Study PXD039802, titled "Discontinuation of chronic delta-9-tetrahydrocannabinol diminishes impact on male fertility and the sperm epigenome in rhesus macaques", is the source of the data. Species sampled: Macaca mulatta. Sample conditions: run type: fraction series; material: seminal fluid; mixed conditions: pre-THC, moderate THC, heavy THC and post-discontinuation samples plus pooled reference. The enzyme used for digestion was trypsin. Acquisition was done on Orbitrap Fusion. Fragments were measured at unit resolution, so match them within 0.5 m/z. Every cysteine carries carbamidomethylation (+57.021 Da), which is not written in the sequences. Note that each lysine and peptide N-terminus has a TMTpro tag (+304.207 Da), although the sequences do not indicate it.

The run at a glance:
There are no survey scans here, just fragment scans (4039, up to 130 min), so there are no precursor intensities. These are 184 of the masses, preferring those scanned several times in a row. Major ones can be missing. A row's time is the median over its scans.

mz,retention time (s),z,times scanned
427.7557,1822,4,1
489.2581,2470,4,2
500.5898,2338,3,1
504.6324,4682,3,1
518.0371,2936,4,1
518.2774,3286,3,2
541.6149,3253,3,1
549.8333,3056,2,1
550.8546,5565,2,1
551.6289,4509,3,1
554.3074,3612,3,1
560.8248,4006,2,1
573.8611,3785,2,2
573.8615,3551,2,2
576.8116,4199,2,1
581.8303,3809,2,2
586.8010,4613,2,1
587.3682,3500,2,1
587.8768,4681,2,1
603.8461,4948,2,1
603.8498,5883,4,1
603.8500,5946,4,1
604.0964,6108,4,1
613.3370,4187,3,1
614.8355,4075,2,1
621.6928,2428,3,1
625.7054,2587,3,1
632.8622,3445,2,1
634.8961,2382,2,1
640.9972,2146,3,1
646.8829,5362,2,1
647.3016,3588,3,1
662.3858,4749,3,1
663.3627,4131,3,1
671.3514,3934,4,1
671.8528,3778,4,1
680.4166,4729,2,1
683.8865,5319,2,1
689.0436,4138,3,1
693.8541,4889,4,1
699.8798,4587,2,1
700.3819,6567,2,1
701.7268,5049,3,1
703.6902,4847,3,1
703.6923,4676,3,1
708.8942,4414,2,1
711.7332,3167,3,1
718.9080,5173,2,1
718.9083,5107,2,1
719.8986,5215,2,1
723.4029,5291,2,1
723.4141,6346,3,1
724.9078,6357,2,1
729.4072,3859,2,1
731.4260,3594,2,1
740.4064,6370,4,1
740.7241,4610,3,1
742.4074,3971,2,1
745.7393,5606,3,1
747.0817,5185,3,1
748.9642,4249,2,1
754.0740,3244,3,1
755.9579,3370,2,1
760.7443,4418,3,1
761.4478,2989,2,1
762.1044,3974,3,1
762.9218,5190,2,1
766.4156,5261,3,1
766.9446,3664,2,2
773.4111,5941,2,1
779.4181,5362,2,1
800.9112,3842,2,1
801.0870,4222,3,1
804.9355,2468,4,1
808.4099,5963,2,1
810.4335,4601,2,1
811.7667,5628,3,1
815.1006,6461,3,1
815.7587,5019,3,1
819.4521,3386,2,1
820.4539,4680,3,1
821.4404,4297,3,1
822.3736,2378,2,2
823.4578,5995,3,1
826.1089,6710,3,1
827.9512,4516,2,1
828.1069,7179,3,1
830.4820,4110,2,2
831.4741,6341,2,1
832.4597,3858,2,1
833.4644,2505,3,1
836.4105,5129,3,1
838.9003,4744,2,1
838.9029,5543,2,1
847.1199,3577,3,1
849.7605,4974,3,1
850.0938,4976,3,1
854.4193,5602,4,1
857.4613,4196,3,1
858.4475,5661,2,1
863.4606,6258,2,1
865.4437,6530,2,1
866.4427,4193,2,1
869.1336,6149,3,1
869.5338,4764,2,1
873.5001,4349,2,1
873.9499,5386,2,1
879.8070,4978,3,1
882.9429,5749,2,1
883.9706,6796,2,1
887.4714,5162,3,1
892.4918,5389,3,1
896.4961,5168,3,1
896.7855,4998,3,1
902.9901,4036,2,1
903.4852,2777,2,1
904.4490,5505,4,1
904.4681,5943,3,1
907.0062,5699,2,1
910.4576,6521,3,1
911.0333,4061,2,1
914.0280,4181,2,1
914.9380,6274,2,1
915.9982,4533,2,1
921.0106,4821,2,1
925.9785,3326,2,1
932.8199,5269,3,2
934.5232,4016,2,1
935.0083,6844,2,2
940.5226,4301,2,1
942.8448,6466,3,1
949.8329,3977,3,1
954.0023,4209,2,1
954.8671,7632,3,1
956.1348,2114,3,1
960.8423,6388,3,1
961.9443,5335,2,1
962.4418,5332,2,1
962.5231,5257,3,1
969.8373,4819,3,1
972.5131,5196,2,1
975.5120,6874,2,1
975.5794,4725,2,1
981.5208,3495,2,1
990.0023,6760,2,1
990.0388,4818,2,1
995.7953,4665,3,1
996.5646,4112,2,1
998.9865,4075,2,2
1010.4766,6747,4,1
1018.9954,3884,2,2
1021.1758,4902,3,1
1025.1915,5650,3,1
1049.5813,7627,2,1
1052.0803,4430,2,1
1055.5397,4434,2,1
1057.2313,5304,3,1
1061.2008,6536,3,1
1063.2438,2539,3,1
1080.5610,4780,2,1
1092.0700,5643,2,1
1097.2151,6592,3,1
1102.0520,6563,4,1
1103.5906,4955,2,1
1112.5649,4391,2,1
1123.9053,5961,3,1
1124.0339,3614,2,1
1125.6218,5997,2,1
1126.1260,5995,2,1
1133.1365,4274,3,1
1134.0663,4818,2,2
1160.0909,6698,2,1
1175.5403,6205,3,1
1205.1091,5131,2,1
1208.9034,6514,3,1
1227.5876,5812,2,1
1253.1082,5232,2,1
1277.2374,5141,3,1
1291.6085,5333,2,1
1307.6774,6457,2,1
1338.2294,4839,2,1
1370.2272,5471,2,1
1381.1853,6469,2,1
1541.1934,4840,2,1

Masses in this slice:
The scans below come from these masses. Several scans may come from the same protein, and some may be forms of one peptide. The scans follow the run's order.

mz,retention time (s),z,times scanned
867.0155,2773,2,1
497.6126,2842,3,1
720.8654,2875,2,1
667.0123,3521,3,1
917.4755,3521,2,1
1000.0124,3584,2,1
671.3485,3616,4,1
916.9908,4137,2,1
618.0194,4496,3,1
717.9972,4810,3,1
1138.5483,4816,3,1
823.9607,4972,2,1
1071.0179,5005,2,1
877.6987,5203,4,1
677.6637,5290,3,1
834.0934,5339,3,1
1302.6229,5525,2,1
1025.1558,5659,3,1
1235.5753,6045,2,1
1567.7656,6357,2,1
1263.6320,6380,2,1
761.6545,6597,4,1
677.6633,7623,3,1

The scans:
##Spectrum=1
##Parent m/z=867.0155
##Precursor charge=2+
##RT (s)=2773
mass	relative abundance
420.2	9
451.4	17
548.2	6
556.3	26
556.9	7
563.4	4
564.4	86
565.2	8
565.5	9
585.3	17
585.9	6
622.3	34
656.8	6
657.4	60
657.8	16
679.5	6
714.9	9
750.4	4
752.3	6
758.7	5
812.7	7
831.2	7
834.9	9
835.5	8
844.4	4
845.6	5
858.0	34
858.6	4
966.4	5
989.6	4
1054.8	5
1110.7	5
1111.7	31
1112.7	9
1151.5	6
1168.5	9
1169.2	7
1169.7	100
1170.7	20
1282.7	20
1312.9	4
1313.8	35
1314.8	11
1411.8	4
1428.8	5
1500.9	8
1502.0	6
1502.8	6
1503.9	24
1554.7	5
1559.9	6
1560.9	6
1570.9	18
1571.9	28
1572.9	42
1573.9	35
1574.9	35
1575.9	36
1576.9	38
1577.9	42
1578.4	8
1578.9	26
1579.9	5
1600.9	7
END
Putative peptide: DSDKDLK (probable)
From: Receptor-type tyrosine-protein phosphatase gamma (PTPRG, F7EHH7)
Assignments:
m/z 451.4: y1
m/z 564.4: y2
m/z 679.5: y3
m/z 1111.7: y4
m/z 556.3: y4(2+)
m/z 1313.8: y6
m/z 657.4: y6(2+)
m/z 420.2: b1
m/z 622.3: b3
m/z 1169.7: b5
m/z 585.3: b5(2+)
m/z 1282.7: b6
m/z 1151.5: b5-18
m/z 858.0: precursor-18(2+)
m/z 1112.7: y4 M+1
m/z 1170.7: b5 M+1
m/z 1314.8: y6 M+1

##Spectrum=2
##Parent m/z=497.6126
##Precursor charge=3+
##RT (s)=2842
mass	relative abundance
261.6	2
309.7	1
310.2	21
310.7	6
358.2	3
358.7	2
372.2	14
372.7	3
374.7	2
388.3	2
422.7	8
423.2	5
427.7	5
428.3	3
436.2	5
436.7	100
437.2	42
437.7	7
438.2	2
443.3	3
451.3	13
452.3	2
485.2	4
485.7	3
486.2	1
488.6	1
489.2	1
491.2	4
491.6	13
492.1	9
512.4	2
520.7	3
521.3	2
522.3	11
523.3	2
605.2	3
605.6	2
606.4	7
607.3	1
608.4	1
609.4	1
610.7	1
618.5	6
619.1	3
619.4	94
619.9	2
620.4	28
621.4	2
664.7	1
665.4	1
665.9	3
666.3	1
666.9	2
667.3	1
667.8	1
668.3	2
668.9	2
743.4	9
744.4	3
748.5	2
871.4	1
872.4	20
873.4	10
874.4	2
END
Putative peptide: WDHEPAK (confident)
From: Beta-hexosaminidase (HEXB, A0A5F7ZGX4)
Assignments:
m/z 451.3: y1
m/z 522.3: y2
m/z 619.4: y3
m/z 310.2: y3(2+)
m/z 748.5: y4
m/z 443.3: y5(2+)
m/z 491.2: b1
m/z 606.4: b2
m/z 743.4: b3
m/z 372.2: b3(2+)
m/z 872.4: b4
m/z 436.7: b4(2+)
m/z 485.2: b5(2+)
m/z 520.7: b6(2+)
m/z 427.7: b4-18(2+)
m/z 491.6: precursor-18(3+)
m/z 452.3: y1 M+1
m/z 523.3: y2 M+1
m/z 607.3: b2 M+1
m/z 744.4: b3 M+1
m/z 873.4: b4 M+1

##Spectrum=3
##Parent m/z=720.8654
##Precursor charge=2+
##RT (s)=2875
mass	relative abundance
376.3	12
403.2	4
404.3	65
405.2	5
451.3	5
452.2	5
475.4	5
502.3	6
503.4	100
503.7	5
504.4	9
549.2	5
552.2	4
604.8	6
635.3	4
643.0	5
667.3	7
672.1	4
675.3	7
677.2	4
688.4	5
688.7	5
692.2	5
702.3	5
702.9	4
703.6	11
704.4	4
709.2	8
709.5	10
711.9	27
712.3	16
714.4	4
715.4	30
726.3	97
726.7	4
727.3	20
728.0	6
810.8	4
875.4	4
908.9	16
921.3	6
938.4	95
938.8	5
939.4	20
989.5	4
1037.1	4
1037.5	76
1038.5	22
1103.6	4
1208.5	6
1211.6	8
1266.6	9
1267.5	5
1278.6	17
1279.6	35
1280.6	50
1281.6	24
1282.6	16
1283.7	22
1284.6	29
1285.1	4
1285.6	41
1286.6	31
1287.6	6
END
Putative peptide: VVPDCNNYR (confident)
From: Phosphatidylethanolamine binding protein 4 (PEBP4, F6S0N0)
Assignments:
m/z 452.2: y3
m/z 726.3: y5
m/z 938.4: y7
m/z 1037.5: y8
m/z 404.3: b1
m/z 503.4: b2
m/z 715.4: b4
m/z 875.4: b5
m/z 989.5: b6
m/z 1103.6: b7
m/z 1266.6: b8
m/z 549.2: y4-17
m/z 709.2: y5-17
m/z 921.3: y7-17
m/z 376.3: a1
m/z 475.4: a2
m/z 711.9: precursor-18(2+)
m/z 405.2: b1 M+1
m/z 1038.5: y8 M+1
m/z 1267.5: b8 M+1

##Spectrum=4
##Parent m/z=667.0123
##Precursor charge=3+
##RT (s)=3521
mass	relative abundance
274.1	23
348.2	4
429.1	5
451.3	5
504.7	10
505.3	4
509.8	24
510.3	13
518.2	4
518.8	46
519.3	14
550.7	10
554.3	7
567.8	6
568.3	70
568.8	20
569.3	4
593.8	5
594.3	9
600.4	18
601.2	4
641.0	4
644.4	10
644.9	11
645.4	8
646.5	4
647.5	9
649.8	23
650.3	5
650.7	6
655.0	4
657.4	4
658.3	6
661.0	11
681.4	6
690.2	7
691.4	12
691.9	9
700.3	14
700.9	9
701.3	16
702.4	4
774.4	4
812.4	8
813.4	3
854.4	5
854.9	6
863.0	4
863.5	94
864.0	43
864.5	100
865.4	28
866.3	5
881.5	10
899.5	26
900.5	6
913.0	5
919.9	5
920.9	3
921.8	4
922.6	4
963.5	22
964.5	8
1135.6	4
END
Putative peptide: GSYSLSHVYTPNDVR (confident)
From: Beta-hexosaminidase (HEXB, A0A5F7ZGX4)
Assignments:
m/z 274.1: y2
m/z 600.4: y5
m/z 701.3: y6
m/z 864.5: y7
m/z 963.5: y8
m/z 550.7: y9(2+)
m/z 812.4: b5
m/z 899.5: b6
m/z 518.8: b7(2+)
m/z 1135.6: b8
m/z 568.3: b8(2+)
m/z 649.8: b9(2+)
m/z 700.3: b10(2+)
m/z 863.5: b13(2+)
m/z 913.0: b14(2+)
m/z 881.5: b6-18
m/z 509.8: b7-18(2+)
m/z 691.4: b10-18(2+)
m/z 594.3: y10(2+) or b3-18
m/z 661.0: precursor-18(3+)
m/z 601.2: y5 M+1
m/z 702.4: y6 M+1
m/z 813.4: b5 M+1
m/z 865.4: y7 M+1
m/z 900.5: b6 M+1
m/z 964.5: y8 M+1

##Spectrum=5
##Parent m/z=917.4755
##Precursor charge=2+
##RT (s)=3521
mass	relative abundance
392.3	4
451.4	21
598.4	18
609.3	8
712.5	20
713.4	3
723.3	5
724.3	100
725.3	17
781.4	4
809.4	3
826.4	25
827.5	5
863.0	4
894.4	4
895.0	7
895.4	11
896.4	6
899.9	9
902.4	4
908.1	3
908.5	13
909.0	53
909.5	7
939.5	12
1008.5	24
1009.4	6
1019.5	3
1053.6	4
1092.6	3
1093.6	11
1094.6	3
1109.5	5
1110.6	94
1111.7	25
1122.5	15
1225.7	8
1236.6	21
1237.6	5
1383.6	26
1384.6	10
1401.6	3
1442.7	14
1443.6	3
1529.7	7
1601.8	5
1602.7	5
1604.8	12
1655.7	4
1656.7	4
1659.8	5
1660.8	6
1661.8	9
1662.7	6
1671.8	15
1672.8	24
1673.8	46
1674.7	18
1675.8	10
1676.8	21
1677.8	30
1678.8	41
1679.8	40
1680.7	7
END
Putative peptide: SGCDGNLNNFK (confident)
From: Serine peptidase inhibitor, Kunitz type 4 (SPINT4, F7E004)
Assignments:
m/z 451.4: y1
m/z 598.4: y2
m/z 712.5: y3
m/z 826.4: y4
m/z 939.5: y5
m/z 1053.6: y6
m/z 1110.6: y7
m/z 1225.7: y8
m/z 1442.7: y10
m/z 392.3: b1
m/z 609.3: b3
m/z 724.3: b4
m/z 781.4: b5
m/z 895.4: b6
m/z 1008.5: b7
m/z 1122.5: b8
m/z 1236.6: b9
m/z 1383.6: b10
m/z 809.4: y4-17
m/z 1092.6: y7-18
m/z 1093.6: y7-17
m/z 909.0: precursor-18(2+)
m/z 713.4: y3 M+1
m/z 725.3: b4 M+1
m/z 827.5: y4 M+1
m/z 896.4: b6 M+1
m/z 1009.4: b7 M+1
m/z 1111.7: y7 M+1
m/z 1237.6: b9 M+1
m/z 1384.6: b10 M+1
m/z 1443.6: y10 M+1

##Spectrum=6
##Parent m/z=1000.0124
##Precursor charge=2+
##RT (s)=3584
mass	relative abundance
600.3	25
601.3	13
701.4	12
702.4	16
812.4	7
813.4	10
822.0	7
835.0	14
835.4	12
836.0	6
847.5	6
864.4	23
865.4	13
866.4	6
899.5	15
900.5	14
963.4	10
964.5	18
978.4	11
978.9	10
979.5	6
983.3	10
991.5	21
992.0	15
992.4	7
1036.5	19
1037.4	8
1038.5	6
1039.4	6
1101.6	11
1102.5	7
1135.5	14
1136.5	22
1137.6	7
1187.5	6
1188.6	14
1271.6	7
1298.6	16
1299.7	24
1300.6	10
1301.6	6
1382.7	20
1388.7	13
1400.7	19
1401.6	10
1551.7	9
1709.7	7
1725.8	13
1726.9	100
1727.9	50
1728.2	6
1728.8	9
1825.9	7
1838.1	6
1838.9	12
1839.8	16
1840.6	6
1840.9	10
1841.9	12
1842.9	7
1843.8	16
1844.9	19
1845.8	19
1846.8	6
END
Same neutral mass as scan 4, in a different charge state. Shared peaks include scan 4's b5, b6, b8, y5, y6, y7 and y8.
Putative peptide: GSYSLSHVYTPNDVR (confident)
From: Beta-hexosaminidase (HEXB, A0A5F7ZGX4)
Assignments:
m/z 600.3: y5
m/z 701.4: y6
m/z 864.4: y7
m/z 963.4: y8
m/z 1187.5: y10
m/z 1300.6: y11
m/z 812.4: b5
m/z 899.5: b6
m/z 1036.5: b7
m/z 1135.5: b8
m/z 1298.6: b9
m/z 1725.8: b13
m/z 847.5: y7-17
m/z 601.3: y5 M+1
m/z 865.4: y7 M+1
m/z 1037.4: b7 M+1
m/z 1301.6: y11 M+1

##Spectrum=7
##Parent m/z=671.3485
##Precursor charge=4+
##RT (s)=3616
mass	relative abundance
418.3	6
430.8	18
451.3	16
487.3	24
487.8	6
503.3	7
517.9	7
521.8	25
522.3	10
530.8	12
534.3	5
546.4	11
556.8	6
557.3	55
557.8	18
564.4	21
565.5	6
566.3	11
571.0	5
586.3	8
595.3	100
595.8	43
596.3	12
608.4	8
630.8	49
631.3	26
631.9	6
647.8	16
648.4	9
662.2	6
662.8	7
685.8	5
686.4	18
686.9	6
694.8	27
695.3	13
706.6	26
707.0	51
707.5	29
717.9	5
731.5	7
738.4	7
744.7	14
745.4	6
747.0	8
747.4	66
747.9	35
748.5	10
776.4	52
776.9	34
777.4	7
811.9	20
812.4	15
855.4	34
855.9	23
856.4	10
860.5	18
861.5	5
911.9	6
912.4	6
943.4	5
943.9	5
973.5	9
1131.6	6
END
Putative peptide: IQGQELSAYQAPSPPAHSGFHR (confident)
From: Phosphatidylethanolamine binding protein 4 (PEBP4, F6S0N0)
Assignments:
m/z 503.3: y9(2+)
m/z 595.3: y11(2+)
m/z 630.8: y12(2+)
m/z 694.8: y13(2+)
m/z 776.4: y14(2+)
m/z 811.9: y15(2+)
m/z 855.4: y16(2+)
m/z 911.9: y17(2+)
m/z 418.3: b1
m/z 546.4: b2
m/z 731.5: b4
m/z 860.5: b5
m/z 973.5: b6
m/z 1131.6: b8
m/z 747.4: b11(2+)
m/z 738.4: b11-18(2+)
m/z 861.5: b5 M+1

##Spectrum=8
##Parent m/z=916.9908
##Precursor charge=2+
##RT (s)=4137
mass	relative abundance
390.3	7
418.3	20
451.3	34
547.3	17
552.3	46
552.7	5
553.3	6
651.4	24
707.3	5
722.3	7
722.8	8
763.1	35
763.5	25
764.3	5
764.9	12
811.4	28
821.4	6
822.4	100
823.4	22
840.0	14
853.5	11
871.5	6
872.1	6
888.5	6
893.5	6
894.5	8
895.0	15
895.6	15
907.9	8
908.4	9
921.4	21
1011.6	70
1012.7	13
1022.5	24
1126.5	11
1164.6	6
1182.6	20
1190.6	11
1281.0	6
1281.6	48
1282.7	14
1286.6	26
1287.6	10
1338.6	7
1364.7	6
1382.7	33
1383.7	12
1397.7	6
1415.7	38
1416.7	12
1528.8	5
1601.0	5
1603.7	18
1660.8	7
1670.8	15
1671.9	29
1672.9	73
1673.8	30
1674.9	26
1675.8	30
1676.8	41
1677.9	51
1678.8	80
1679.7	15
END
Putative peptide: LECDVTCVTK (confident)
From: Serine peptidase inhibitor, Kunitz type 4 (SPINT4, F7E004)
Assignments:
m/z 451.3: y1
m/z 552.3: y2
m/z 651.4: y3
m/z 811.4: y4
m/z 1011.6: y6
m/z 1126.5: y7
m/z 1286.6: y8
m/z 1415.7: y9
m/z 418.3: b1
m/z 547.3: b2
m/z 707.3: b3
m/z 822.4: b4
m/z 921.4: b5
m/z 1022.5: b6
m/z 1182.6: b7
m/z 1281.6: b8
m/z 1382.7: b9
m/z 894.5: y5-18
m/z 1397.7: y9-18
m/z 1164.6: b7-18
m/z 1364.7: b9-18
m/z 390.3: a1
m/z 893.5: a5
m/z 907.9: precursor-18(2+)
m/z 823.4: b4 M+1
m/z 1012.7: y6 M+1
m/z 1282.7: b8 M+1
m/z 1287.6: y8 M+1
m/z 1383.7: b9 M+1
m/z 1416.7: y9 M+1

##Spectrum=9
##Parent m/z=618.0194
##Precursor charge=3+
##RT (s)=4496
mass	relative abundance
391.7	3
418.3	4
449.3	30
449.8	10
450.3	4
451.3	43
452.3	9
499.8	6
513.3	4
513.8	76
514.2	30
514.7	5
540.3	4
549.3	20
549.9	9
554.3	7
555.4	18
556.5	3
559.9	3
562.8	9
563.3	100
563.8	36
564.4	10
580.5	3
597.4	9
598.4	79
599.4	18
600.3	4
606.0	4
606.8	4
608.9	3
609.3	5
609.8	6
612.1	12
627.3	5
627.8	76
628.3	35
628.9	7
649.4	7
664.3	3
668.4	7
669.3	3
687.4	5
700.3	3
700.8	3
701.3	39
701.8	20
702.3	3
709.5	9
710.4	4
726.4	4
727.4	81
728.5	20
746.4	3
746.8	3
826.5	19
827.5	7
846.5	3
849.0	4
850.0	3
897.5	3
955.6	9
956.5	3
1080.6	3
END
Putative peptide: IHLGGDEVEFK (confident)
From: Beta-hexosaminidase (HEXB, A0A5F7ZGX4)
Assignments:
m/z 451.3: y1
m/z 598.4: y2
m/z 727.4: y3
m/z 826.5: y4
m/z 955.6: y5
m/z 649.4: y9(2+)
m/z 418.3: b1
m/z 555.4: b2
m/z 668.4: b3
m/z 391.7: b5(2+)
m/z 897.5: b6
m/z 449.3: b6(2+)
m/z 513.8: b7(2+)
m/z 563.3: b8(2+)
m/z 627.8: b9(2+)
m/z 701.3: b10(2+)
m/z 612.1: precursor-18(3+)
m/z 452.3: y1 M+1
m/z 556.5: b2 M+1
m/z 599.4: y2 M+1
m/z 669.3: b3 M+1
m/z 728.5: y3 M+1
m/z 827.5: y4 M+1
m/z 956.5: y5 M+1

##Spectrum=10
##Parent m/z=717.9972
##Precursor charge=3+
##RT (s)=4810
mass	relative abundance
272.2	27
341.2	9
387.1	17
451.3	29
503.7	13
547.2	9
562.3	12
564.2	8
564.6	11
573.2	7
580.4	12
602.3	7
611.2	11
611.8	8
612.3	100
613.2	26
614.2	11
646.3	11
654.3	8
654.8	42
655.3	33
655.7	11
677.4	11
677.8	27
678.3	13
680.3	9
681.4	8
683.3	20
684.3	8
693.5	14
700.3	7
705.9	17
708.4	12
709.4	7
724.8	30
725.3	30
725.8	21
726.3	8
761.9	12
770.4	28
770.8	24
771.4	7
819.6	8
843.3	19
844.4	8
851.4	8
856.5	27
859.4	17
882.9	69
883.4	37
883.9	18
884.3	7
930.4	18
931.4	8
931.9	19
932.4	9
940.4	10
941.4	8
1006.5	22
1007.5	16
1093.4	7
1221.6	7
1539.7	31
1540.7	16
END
Putative peptide: unknown

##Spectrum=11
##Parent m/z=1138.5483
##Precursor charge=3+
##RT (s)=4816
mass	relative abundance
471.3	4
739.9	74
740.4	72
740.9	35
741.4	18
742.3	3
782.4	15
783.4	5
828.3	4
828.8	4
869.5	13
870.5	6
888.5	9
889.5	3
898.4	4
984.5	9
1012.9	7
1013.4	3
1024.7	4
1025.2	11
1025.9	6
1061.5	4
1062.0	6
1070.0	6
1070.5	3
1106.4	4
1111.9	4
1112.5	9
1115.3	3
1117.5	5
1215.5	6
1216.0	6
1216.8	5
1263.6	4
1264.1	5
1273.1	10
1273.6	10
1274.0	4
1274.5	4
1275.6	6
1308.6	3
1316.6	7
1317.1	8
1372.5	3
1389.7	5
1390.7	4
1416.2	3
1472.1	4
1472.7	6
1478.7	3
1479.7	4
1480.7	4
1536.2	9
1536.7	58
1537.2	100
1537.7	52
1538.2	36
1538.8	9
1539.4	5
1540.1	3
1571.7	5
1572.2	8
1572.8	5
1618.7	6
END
Putative peptide: FHLGEPEASTQFM(+15.99)TQNYQDSPTLQAPR (confident)
From: Phosphatidylethanolamine binding protein 4 (PEBP4, F6S0N0)
Assignments:
m/z 471.3: y4
m/z 782.4: y7
m/z 869.5: y8
m/z 984.5: y9
m/z 1112.5: y10
m/z 1275.6: y11
m/z 1389.7: y12
m/z 1618.7: y14
m/z 1263.6: y22(2+)
m/z 888.5: b5
m/z 898.4: b13(2+)
m/z 1012.9: b15(2+)
m/z 1070.0: b16(2+)
m/z 1273.6: b19(2+)
m/z 1316.6: b20(2+)
m/z 1472.1: b23(2+)
m/z 1536.2: b24(2+)
m/z 1572.2: b25(2+)
m/z 783.4: y7 M+1
m/z 1390.7: y12 M+1

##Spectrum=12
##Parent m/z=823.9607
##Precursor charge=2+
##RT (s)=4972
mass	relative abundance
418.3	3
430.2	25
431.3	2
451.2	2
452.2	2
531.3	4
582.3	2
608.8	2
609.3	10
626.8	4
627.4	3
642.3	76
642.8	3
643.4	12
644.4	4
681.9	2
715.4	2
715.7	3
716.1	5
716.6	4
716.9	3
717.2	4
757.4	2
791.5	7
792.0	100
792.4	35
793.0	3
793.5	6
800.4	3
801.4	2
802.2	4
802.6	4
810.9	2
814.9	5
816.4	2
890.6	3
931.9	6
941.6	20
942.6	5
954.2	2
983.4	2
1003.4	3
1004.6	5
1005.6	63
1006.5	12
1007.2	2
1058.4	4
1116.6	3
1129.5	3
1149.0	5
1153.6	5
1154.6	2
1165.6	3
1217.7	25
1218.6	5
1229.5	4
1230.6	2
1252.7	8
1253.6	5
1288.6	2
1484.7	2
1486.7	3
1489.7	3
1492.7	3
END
Putative peptide: ILLM(+15.99)VDPDAPSR (confident)
From: Phosphatidylethanolamine binding protein 4 (PEBP4, F6S0N0)
Assignments:
m/z 430.2: y4
m/z 642.3: y6
m/z 757.4: y7
m/z 1003.4: y9
m/z 1116.6: y10
m/z 1229.5: y11
m/z 418.3: b1
m/z 531.3: b2
m/z 644.4: b3
m/z 791.5: b4
m/z 890.6: b5
m/z 1005.6: b6
m/z 1217.7: b8
m/z 1288.6: b9
m/z 814.9: precursor-18(2+)
m/z 431.3: y4 M+1
m/z 1006.5: b6 M+1
m/z 1218.6: b8 M+1
m/z 1230.6: y11 M+1

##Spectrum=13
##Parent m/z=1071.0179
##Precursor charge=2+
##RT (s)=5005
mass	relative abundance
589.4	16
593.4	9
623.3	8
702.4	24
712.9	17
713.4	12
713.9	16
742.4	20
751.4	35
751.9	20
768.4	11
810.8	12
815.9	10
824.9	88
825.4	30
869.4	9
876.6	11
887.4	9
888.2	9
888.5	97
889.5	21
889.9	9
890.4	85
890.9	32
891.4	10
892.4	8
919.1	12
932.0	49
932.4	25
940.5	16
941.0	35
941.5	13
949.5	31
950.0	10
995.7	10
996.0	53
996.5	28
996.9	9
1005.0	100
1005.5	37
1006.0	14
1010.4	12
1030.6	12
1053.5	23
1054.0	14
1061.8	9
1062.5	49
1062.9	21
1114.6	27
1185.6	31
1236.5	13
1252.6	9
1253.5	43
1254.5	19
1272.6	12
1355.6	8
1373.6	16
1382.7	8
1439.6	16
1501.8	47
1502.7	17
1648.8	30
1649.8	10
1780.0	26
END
Putative peptide: FHLGEPEASTQFMTQN (confident)
From: Phosphatidylethanolamine binding protein 4 (PEBP4, F6S0N0)
Assignments:
m/z 768.4: y6
m/z 869.4: y7
m/z 1253.5: y11
m/z 1382.7: y12
m/z 1439.6: y13
m/z 589.4: b2
m/z 702.4: b3
m/z 888.5: b5
m/z 1114.6: b7
m/z 1185.6: b8
m/z 593.4: b8(2+)
m/z 1272.6: b9
m/z 1373.6: b10
m/z 1501.8: b11
m/z 1648.8: b12
m/z 824.9: b12(2+)
m/z 1780.0: b13
m/z 890.4: b13(2+)
m/z 941.0: b14(2+)
m/z 1005.0: b15(2+)
m/z 623.3: y5-17
m/z 1010.4: y9-17
m/z 1355.6: b10-18
m/z 751.4: b11(2+) or y6-17
m/z 1062.5: precursor-18(2+)
m/z 889.5: b5 M+1
m/z 1254.5: y11 M+1
m/z 1502.7: b11 M+1
m/z 1649.8: b12 M+1

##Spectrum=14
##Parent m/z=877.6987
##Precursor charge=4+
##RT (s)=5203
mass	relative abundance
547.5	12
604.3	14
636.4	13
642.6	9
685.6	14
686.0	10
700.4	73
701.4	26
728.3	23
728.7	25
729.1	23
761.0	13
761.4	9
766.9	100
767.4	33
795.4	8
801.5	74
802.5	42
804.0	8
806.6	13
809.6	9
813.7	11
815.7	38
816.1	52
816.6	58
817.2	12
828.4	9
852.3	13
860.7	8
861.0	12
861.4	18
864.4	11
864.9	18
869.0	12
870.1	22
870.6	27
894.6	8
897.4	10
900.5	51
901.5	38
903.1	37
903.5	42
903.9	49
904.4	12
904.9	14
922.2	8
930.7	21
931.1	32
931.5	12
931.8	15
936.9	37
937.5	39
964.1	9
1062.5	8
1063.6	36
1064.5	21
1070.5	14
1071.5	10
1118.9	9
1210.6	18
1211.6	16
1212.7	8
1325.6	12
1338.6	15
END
Putative peptide: not identified

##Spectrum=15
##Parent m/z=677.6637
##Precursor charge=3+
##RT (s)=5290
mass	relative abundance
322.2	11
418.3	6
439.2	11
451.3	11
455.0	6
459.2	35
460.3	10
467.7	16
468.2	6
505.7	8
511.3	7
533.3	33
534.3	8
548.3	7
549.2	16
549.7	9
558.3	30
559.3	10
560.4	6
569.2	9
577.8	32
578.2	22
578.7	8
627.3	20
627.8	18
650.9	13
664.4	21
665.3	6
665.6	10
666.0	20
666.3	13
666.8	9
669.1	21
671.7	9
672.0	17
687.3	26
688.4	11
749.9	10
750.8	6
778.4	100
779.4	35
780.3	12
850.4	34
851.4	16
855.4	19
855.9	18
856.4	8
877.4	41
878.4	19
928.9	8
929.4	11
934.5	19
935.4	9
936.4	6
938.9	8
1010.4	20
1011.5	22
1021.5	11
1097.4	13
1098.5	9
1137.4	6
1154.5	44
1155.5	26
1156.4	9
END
Putative peptide: LDMNVGSCYEVHFR (confident)
From: Serine peptidase inhibitor, Kunitz type 4 (SPINT4, F7E004)
Assignments:
m/z 322.2: y2
m/z 459.2: y3
m/z 558.3: y4
m/z 687.3: y5
m/z 850.4: y6
m/z 1010.4: y7
m/z 505.7: y7(2+)
m/z 1097.4: y8
m/z 549.2: y8(2+)
m/z 1154.5: y9
m/z 577.8: y9(2+)
m/z 627.3: y10(2+)
m/z 749.9: y12(2+)
m/z 418.3: b1
m/z 533.3: b2
m/z 664.4: b3
m/z 778.4: b4
m/z 877.4: b5
m/z 934.5: b6
m/z 1021.5: b7
m/z 511.3: b7(2+)
m/z 855.4: b12(2+)
m/z 929.4: b13(2+)
m/z 1137.4: y9-17
m/z 671.7: precursor-18(3+)
m/z 460.3: y3 M+1
m/z 534.3: b2 M+1
m/z 559.3: y4 M+1
m/z 665.3: b3 M+1
m/z 688.4: y5 M+1
m/z 779.4: b4 M+1
m/z 851.4: y6 M+1
m/z 878.4: b5 M+1
m/z 935.4: b6 M+1
m/z 1098.5: y8 M+1
m/z 1155.5: y9 M+1

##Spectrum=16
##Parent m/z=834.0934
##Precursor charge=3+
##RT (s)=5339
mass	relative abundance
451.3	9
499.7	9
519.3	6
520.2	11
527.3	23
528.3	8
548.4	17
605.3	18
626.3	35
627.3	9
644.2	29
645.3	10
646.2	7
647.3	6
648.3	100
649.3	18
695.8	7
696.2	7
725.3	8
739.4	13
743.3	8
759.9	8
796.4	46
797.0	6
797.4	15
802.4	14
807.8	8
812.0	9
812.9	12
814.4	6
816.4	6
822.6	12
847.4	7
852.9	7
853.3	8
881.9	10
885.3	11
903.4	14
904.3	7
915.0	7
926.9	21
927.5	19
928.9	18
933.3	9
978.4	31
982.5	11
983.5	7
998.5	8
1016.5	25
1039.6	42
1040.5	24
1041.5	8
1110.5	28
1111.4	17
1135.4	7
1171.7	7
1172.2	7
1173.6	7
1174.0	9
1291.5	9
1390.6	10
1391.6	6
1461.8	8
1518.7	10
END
Putative peptide: DVEPGTLCDVAGWGIVSHAGR (confident)
From: Complement factor D (CFD, F6YBP7)
Assignments:
m/z 527.3: y5
m/z 626.3: y6
m/z 739.4: y7
m/z 796.4: y8
m/z 982.5: y9
m/z 1039.6: y10
m/z 520.2: y10(2+)
m/z 1110.5: y11
m/z 605.3: y12(2+)
m/z 743.3: y14(2+)
m/z 926.9: y18(2+)
m/z 519.3: b2
m/z 648.3: b3
m/z 802.4: b5
m/z 903.4: b6
m/z 1016.5: b7
m/z 1291.5: b9
m/z 1390.6: b10
m/z 695.8: b10(2+)
m/z 1461.8: b11
m/z 1518.7: b12
m/z 759.9: b12(2+)
m/z 853.3: b13(2+)
m/z 885.3: b6-18
m/z 998.5: b7-18
m/z 928.9: b15-18(2+)
m/z 978.4: b16-18(2+)
m/z 528.3: y5 M+1
m/z 627.3: y6 M+1
m/z 649.3: b3 M+1
m/z 904.3: b6 M+1
m/z 983.5: y9 M+1
m/z 1040.5: y10 M+1
m/z 1111.4: y11 M+1
m/z 1391.6: b10 M+1

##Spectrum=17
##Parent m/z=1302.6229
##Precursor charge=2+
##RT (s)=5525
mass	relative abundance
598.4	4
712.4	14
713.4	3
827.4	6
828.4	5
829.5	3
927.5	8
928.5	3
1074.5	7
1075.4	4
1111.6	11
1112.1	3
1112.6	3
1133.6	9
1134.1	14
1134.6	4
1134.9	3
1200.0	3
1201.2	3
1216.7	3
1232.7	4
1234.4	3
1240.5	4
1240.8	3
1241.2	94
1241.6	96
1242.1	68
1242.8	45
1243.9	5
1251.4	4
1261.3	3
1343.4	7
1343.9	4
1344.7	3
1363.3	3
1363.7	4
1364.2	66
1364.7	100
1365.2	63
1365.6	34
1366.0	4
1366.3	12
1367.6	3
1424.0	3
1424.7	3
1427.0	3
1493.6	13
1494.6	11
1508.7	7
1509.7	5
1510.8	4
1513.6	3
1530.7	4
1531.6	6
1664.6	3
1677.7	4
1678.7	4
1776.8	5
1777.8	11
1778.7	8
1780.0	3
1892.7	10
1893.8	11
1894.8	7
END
Against scan 5, the neutral mass is about 770.29 Da heavier. Recurring here: scan 5's y2 and y3. Shifted by that mass: scan 5's b8 to 1892.7 (b14 here).
Putative peptide: CESFVFSGCDGNLN(+0.98)NFK (probable)
From: Serine peptidase inhibitor, Kunitz type 4 (SPINT4, F7E004)
Assignments:
m/z 598.4: y2
m/z 712.4: y3
m/z 827.4: y4
m/z 1111.6: y7
m/z 1530.7: y11
m/z 1776.8: y13
m/z 927.5: b5
m/z 1074.5: b6
m/z 1493.6: b10
m/z 1664.6: b12
m/z 1777.8: b13
m/z 1892.7: b14
m/z 1513.6: y11-17
m/z 1133.6: a7
m/z 713.4: y3 M+1
m/z 928.5: b5 M+1
m/z 1075.4: b6 M+1
m/z 1494.6: b10 M+1
m/z 1778.7: b13 M+1
m/z 1893.8: b14 M+1

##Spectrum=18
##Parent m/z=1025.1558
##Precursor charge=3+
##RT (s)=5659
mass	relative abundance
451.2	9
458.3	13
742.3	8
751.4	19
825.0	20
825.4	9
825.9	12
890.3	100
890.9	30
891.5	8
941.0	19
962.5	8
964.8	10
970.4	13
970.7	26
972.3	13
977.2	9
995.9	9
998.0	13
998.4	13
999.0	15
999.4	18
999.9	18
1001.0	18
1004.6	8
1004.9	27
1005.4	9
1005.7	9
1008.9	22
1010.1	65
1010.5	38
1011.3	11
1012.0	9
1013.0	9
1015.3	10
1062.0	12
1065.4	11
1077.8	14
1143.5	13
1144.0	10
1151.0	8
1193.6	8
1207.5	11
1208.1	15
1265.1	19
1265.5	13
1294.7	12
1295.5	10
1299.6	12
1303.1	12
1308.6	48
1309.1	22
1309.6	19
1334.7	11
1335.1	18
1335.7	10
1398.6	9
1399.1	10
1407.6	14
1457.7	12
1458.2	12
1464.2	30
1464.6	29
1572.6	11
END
Compared with scan 13, this peptide measures about 932.42 Da heavier. Recurring here: scan 13's b12(2+), b13(2+), b14(2+) and b15(2+).
Putative peptide: FHLGEPEASTQFMTQNYQDSPTLQ (confident)
From: Phosphatidylethanolamine binding protein 4 (PEBP4, F6S0N0)
Assignments:
m/z 458.3: y4
m/z 1065.4: y9
m/z 1193.6: y10
m/z 1294.7: y11
m/z 1572.6: y13
m/z 751.4: b11(2+)
m/z 825.0: b12(2+)
m/z 890.3: b13(2+)
m/z 941.0: b14(2+)
m/z 1004.9: b15(2+)
m/z 1062.0: b16(2+)
m/z 1143.5: b17(2+)
m/z 1207.5: b18(2+)
m/z 1265.1: b19(2+)
m/z 1308.6: b20(2+)
m/z 1464.2: b23(2+)
m/z 1299.6: b20-18(2+)
m/z 1407.6: b22(2+) or y12-18
m/z 1295.5: y11 M+1

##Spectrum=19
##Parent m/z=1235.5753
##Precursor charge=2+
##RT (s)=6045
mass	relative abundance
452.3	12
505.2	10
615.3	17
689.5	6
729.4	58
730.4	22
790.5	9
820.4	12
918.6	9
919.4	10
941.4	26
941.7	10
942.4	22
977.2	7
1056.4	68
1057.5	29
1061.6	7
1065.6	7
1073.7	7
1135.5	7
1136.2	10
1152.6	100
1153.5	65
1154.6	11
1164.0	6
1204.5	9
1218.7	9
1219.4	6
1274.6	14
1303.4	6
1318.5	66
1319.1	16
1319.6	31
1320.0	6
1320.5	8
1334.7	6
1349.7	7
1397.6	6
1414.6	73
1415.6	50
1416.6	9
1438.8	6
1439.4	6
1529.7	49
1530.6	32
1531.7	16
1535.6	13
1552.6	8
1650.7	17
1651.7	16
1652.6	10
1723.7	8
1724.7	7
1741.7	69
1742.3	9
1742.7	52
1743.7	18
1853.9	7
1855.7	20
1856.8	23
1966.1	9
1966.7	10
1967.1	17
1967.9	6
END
Putative peptide: FYNPDDFDSFQTAISENR (confident)
From: Receptor-type tyrosine-protein phosphatase gamma (PTPRG, F7EHH7)
Assignments:
m/z 505.2: y4
m/z 790.5: y7
m/z 918.6: y8
m/z 1065.6: y9
m/z 1152.6: y10
m/z 1414.6: y12
m/z 1529.7: y13
m/z 1741.7: y15
m/z 1855.7: y16
m/z 452.3: b1
m/z 615.3: b2
m/z 729.4: b3
m/z 941.4: b5
m/z 1056.4: b6
m/z 1318.5: b8
m/z 1552.6: b10
m/z 1135.5: y10-17
m/z 1397.6: y12-17
m/z 1723.7: y15-18
m/z 919.4: y16-18(2+)
m/z 1535.6: b10-17
m/z 730.4: b3 M+1
m/z 1057.5: b6 M+1
m/z 1153.5: y10 M+1
m/z 1415.6: y12 M+1
m/z 1530.6: y13 M+1
m/z 1856.8: y16 M+1

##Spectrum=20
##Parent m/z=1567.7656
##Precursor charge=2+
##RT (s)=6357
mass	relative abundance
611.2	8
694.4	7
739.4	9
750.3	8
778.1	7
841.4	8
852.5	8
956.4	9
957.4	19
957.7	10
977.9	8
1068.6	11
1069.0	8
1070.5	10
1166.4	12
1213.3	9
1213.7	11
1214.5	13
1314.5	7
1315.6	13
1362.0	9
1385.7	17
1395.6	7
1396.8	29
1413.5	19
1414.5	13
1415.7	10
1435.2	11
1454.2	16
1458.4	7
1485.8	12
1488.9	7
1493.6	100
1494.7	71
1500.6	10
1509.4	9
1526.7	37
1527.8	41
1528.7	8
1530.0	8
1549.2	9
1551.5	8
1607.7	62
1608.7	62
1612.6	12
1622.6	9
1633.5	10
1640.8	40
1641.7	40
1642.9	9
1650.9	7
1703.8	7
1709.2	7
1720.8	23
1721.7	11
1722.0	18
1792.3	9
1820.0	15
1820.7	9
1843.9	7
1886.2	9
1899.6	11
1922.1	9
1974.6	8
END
Putative peptide: GAFNFDQETVINPETGEQIQSWYR at M+1 (probable)
From: Dipeptidyl peptidase 3 (DPP3, G7NC55)
Assignments:
m/z 611.2: y4
m/z 739.4: y5
m/z 852.5: y6
m/z 1166.4: y9
m/z 1493.6: y12
m/z 1607.7: y13
m/z 1720.8: y14
m/z 1820.0: y15
m/z 694.4: b4
m/z 841.4: b5
m/z 956.4: b6
m/z 1213.7: b8
m/z 1314.5: b9
m/z 1413.5: b10
m/z 1526.7: b11
m/z 1640.8: b12
m/z 1703.8: y14-17
m/z 1395.6: b10-18
m/z 1622.6: b12-18
m/z 1385.7: a10
m/z 1396.8: y11 or b10-17
m/z 1414.5: b10 M+1
m/z 1494.7: y12 M+1
m/z 1527.8: b11 M+1
m/z 1608.7: y13 M+1
m/z 1641.7: b12 M+1
m/z 1721.7: y14 M+1

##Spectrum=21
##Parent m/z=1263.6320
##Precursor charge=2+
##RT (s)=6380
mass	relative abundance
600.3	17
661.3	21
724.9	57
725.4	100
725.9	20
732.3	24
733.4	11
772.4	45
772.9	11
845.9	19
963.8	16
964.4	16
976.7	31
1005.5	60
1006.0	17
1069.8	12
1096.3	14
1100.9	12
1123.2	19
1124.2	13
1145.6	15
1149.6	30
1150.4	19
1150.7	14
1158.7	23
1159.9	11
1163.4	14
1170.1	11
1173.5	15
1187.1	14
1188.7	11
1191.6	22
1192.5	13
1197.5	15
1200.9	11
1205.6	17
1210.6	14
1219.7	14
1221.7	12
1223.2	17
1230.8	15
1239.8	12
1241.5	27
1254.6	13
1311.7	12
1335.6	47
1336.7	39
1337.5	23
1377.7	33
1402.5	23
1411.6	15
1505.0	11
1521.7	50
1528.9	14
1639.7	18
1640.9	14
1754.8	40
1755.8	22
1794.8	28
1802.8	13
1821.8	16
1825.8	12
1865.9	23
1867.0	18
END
Putative peptide: IGGEACLWGEYVDATNLTPR (probable)
From: Beta-hexosaminidase (HEXB, A0A5F7ZGX4)
Assignments:
m/z 600.3: y5
m/z 772.4: y7
m/z 1149.6: y10
m/z 1335.6: y12
m/z 1521.7: y13
m/z 1794.8: y15
m/z 1865.9: y16
m/z 661.3: b4
m/z 732.3: b5
m/z 1005.5: b7
m/z 1191.6: b8
m/z 1377.7: b10
m/z 1639.7: b12
m/z 1754.8: b13
m/z 1825.8: b14
m/z 1173.5: b8-18
m/z 1254.6: precursor-18(2+)
m/z 733.4: b5 M+1
m/z 1192.5: b8 M+1
m/z 1336.7: y12 M+1
m/z 1640.9: b12 M+1
m/z 1755.8: b13 M+1
m/z 1867.0: y16 M+1

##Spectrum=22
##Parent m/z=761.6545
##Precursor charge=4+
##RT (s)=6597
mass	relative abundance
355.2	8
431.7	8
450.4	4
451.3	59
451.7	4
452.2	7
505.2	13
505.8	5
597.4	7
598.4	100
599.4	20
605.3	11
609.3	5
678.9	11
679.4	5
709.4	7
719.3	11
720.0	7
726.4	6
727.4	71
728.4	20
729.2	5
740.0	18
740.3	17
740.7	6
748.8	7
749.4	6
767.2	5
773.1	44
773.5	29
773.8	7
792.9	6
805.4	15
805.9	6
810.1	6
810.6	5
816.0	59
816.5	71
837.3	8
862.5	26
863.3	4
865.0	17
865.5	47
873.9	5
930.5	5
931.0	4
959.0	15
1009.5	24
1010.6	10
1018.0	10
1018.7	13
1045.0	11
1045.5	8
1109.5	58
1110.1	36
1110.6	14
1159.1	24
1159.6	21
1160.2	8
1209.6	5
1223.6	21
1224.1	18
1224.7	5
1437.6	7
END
Relative to scan 9, this peptide measures about 1191.55 Da heavier. Recurring here: that scan's y1, y2 and y3. Moved by the same mass, divided by the ion's charge: scan 9's b6(2+) to 1045.0 (b16(2+) here), b7(2+) to 1109.5 (b17(2+) here), b8(2+) to 1159.1 (b18(2+) here), b9(2+) to 1223.6 (b19(2+) here).
Putative peptide: EISEVFPDQFIHLGGDEVEFK (confident)
From: Beta-hexosaminidase (HEXB, A0A5F7ZGX4)
Assignments:
m/z 451.3: y1
m/z 598.4: y2
m/z 727.4: y3
m/z 1018.0: y15(2+)
m/z 862.5: b5
m/z 431.7: b5(2+)
m/z 1009.5: b6
m/z 505.2: b6(2+)
m/z 748.8: b10(2+)
m/z 805.4: b11(2+)
m/z 873.9: b12(2+)
m/z 930.5: b13(2+)
m/z 959.0: b14(2+)
m/z 1045.0: b16(2+)
m/z 1109.5: b17(2+)
m/z 1159.1: b18(2+)
m/z 1223.6: b19(2+)
m/z 740.0: b10-18(2+)
m/z 865.0: b12-18(2+) or y20-18(3+)
m/z 599.4: y2 M+1
m/z 728.4: y3 M+1
m/z 863.3: b5 M+1
m/z 1010.6: b6 M+1

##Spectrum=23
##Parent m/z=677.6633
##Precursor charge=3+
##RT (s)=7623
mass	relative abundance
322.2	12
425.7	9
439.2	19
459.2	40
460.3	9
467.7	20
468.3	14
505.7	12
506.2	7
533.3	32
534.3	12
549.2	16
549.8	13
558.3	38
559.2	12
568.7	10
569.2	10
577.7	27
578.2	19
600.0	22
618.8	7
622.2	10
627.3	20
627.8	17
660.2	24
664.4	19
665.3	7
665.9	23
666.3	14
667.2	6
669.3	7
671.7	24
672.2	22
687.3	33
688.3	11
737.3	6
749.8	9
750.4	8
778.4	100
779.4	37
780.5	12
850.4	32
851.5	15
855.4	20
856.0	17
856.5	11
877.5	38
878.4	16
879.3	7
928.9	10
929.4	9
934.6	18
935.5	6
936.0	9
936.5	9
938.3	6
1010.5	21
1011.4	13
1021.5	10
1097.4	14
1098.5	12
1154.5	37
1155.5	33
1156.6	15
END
Same precursor as scan 15, but 39 min later. Recurring here: that scan's y7, y7(2+), y8, y8(2+), y9, y9(2+), y10(2+) and y12(2+).
Putative peptide: LDMNVGSCYEVHFR (confident)
From: Serine peptidase inhibitor, Kunitz type 4 (SPINT4, F7E004)
Assignments:
m/z 322.2: y2
m/z 459.2: y3
m/z 558.3: y4
m/z 687.3: y5
m/z 850.4: y6
m/z 425.7: y6(2+)
m/z 1010.5: y7
m/z 505.7: y7(2+)
m/z 1097.4: y8
m/z 549.2: y8(2+)
m/z 1154.5: y9
m/z 577.7: y9(2+)
m/z 627.3: y10(2+)
m/z 749.8: y12(2+)
m/z 533.3: b2
m/z 664.4: b3
m/z 778.4: b4
m/z 877.5: b5
m/z 934.6: b6
m/z 1021.5: b7
m/z 737.3: b10(2+)
m/z 855.4: b12(2+)
m/z 928.9: b13(2+)
m/z 669.3: y5-18
m/z 671.7: precursor-18(3+)
m/z 460.3: y3 M+1
m/z 534.3: b2 M+1
m/z 559.2: y4 M+1
m/z 665.3: b3 M+1
m/z 688.3: y5 M+1
m/z 779.4: b4 M+1
m/z 851.5: y6 M+1
m/z 878.4: b5 M+1
m/z 935.5: b6 M+1
m/z 1011.4: y7 M+1
m/z 1098.5: y8 M+1
m/z 1155.5: y9 M+1

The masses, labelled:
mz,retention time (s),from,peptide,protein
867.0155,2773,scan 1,DSDKDLK,PTPRG
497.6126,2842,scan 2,WDHEPAK,HEXB
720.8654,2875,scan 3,VVPDCNNYR,PEBP4
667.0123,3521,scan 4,GSYSLSHVYTPNDVR,HEXB
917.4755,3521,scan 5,SGCDGNLNNFK,SPINT4
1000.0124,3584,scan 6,GSYSLSHVYTPNDVR,HEXB
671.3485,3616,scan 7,IQGQELSAYQAPSPPAHSGFHR,PEBP4
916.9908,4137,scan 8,LECDVTCVTK,SPINT4
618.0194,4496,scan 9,IHLGGDEVEFK,HEXB
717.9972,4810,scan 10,unknown,-
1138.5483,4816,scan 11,FHLGEPEASTQFM(+15.99)TQNYQDSPTLQAPR,PEBP4
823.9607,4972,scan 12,ILLM(+15.99)VDPDAPSR,PEBP4
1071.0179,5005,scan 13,FHLGEPEASTQFMTQN,PEBP4
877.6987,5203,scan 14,unknown,-
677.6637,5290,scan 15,LDMNVGSCYEVHFR,SPINT4
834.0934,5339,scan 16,DVEPGTLCDVAGWGIVSHAGR,CFD
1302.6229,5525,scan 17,CESFVFSGCDGNLN(+0.98)NFK,SPINT4
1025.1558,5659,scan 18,FHLGEPEASTQFMTQNYQDSPTLQ,PEBP4
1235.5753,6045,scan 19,FYNPDDFDSFQTAISENR,PTPRG
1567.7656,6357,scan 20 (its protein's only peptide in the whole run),GAFNFDQETVINPETGEQIQSWYR at M+1,DPP3 (rests on one peptide)
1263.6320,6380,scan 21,IGGEACLWGEYVDATNLTPR,HEXB
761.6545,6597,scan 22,EISEVFPDQFIHLGGDEVEFK,HEXB
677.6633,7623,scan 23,LDMNVGSCYEVHFR,SPINT4

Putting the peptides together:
- Scans 1 and 19: 2 peptides of Receptor-type tyrosine-protein phosphatase gamma (PTPRG, F7EHH7). These scans cover residues 178-195 and 401-407 of its 1445 residues.
- Scans 2, 4, 6, 9, 21 and 22: 5 peptides of Beta-hexosaminidase (HEXB, A0A5F7ZGX4). These scans cover residues 111-117, 259-273, 340-360 and 483-502 of its 557 residues.
- Scans 3, 7, 11, 12, 13 and 18: 6 peptides of Phosphatidylethanolamine binding protein 4 (PEBP4, F6S0N0). These scans cover residues 60-68, 91-102, 128-149 and 184-210 of its 223 residues.
- Scans 5, 8, 15, 17 and 23: 4 peptides of Serine peptidase inhibitor, Kunitz type 4 (SPINT4, F7E004). These scans cover residues 43-56, 66-82 and 85-94 of its 101 residues.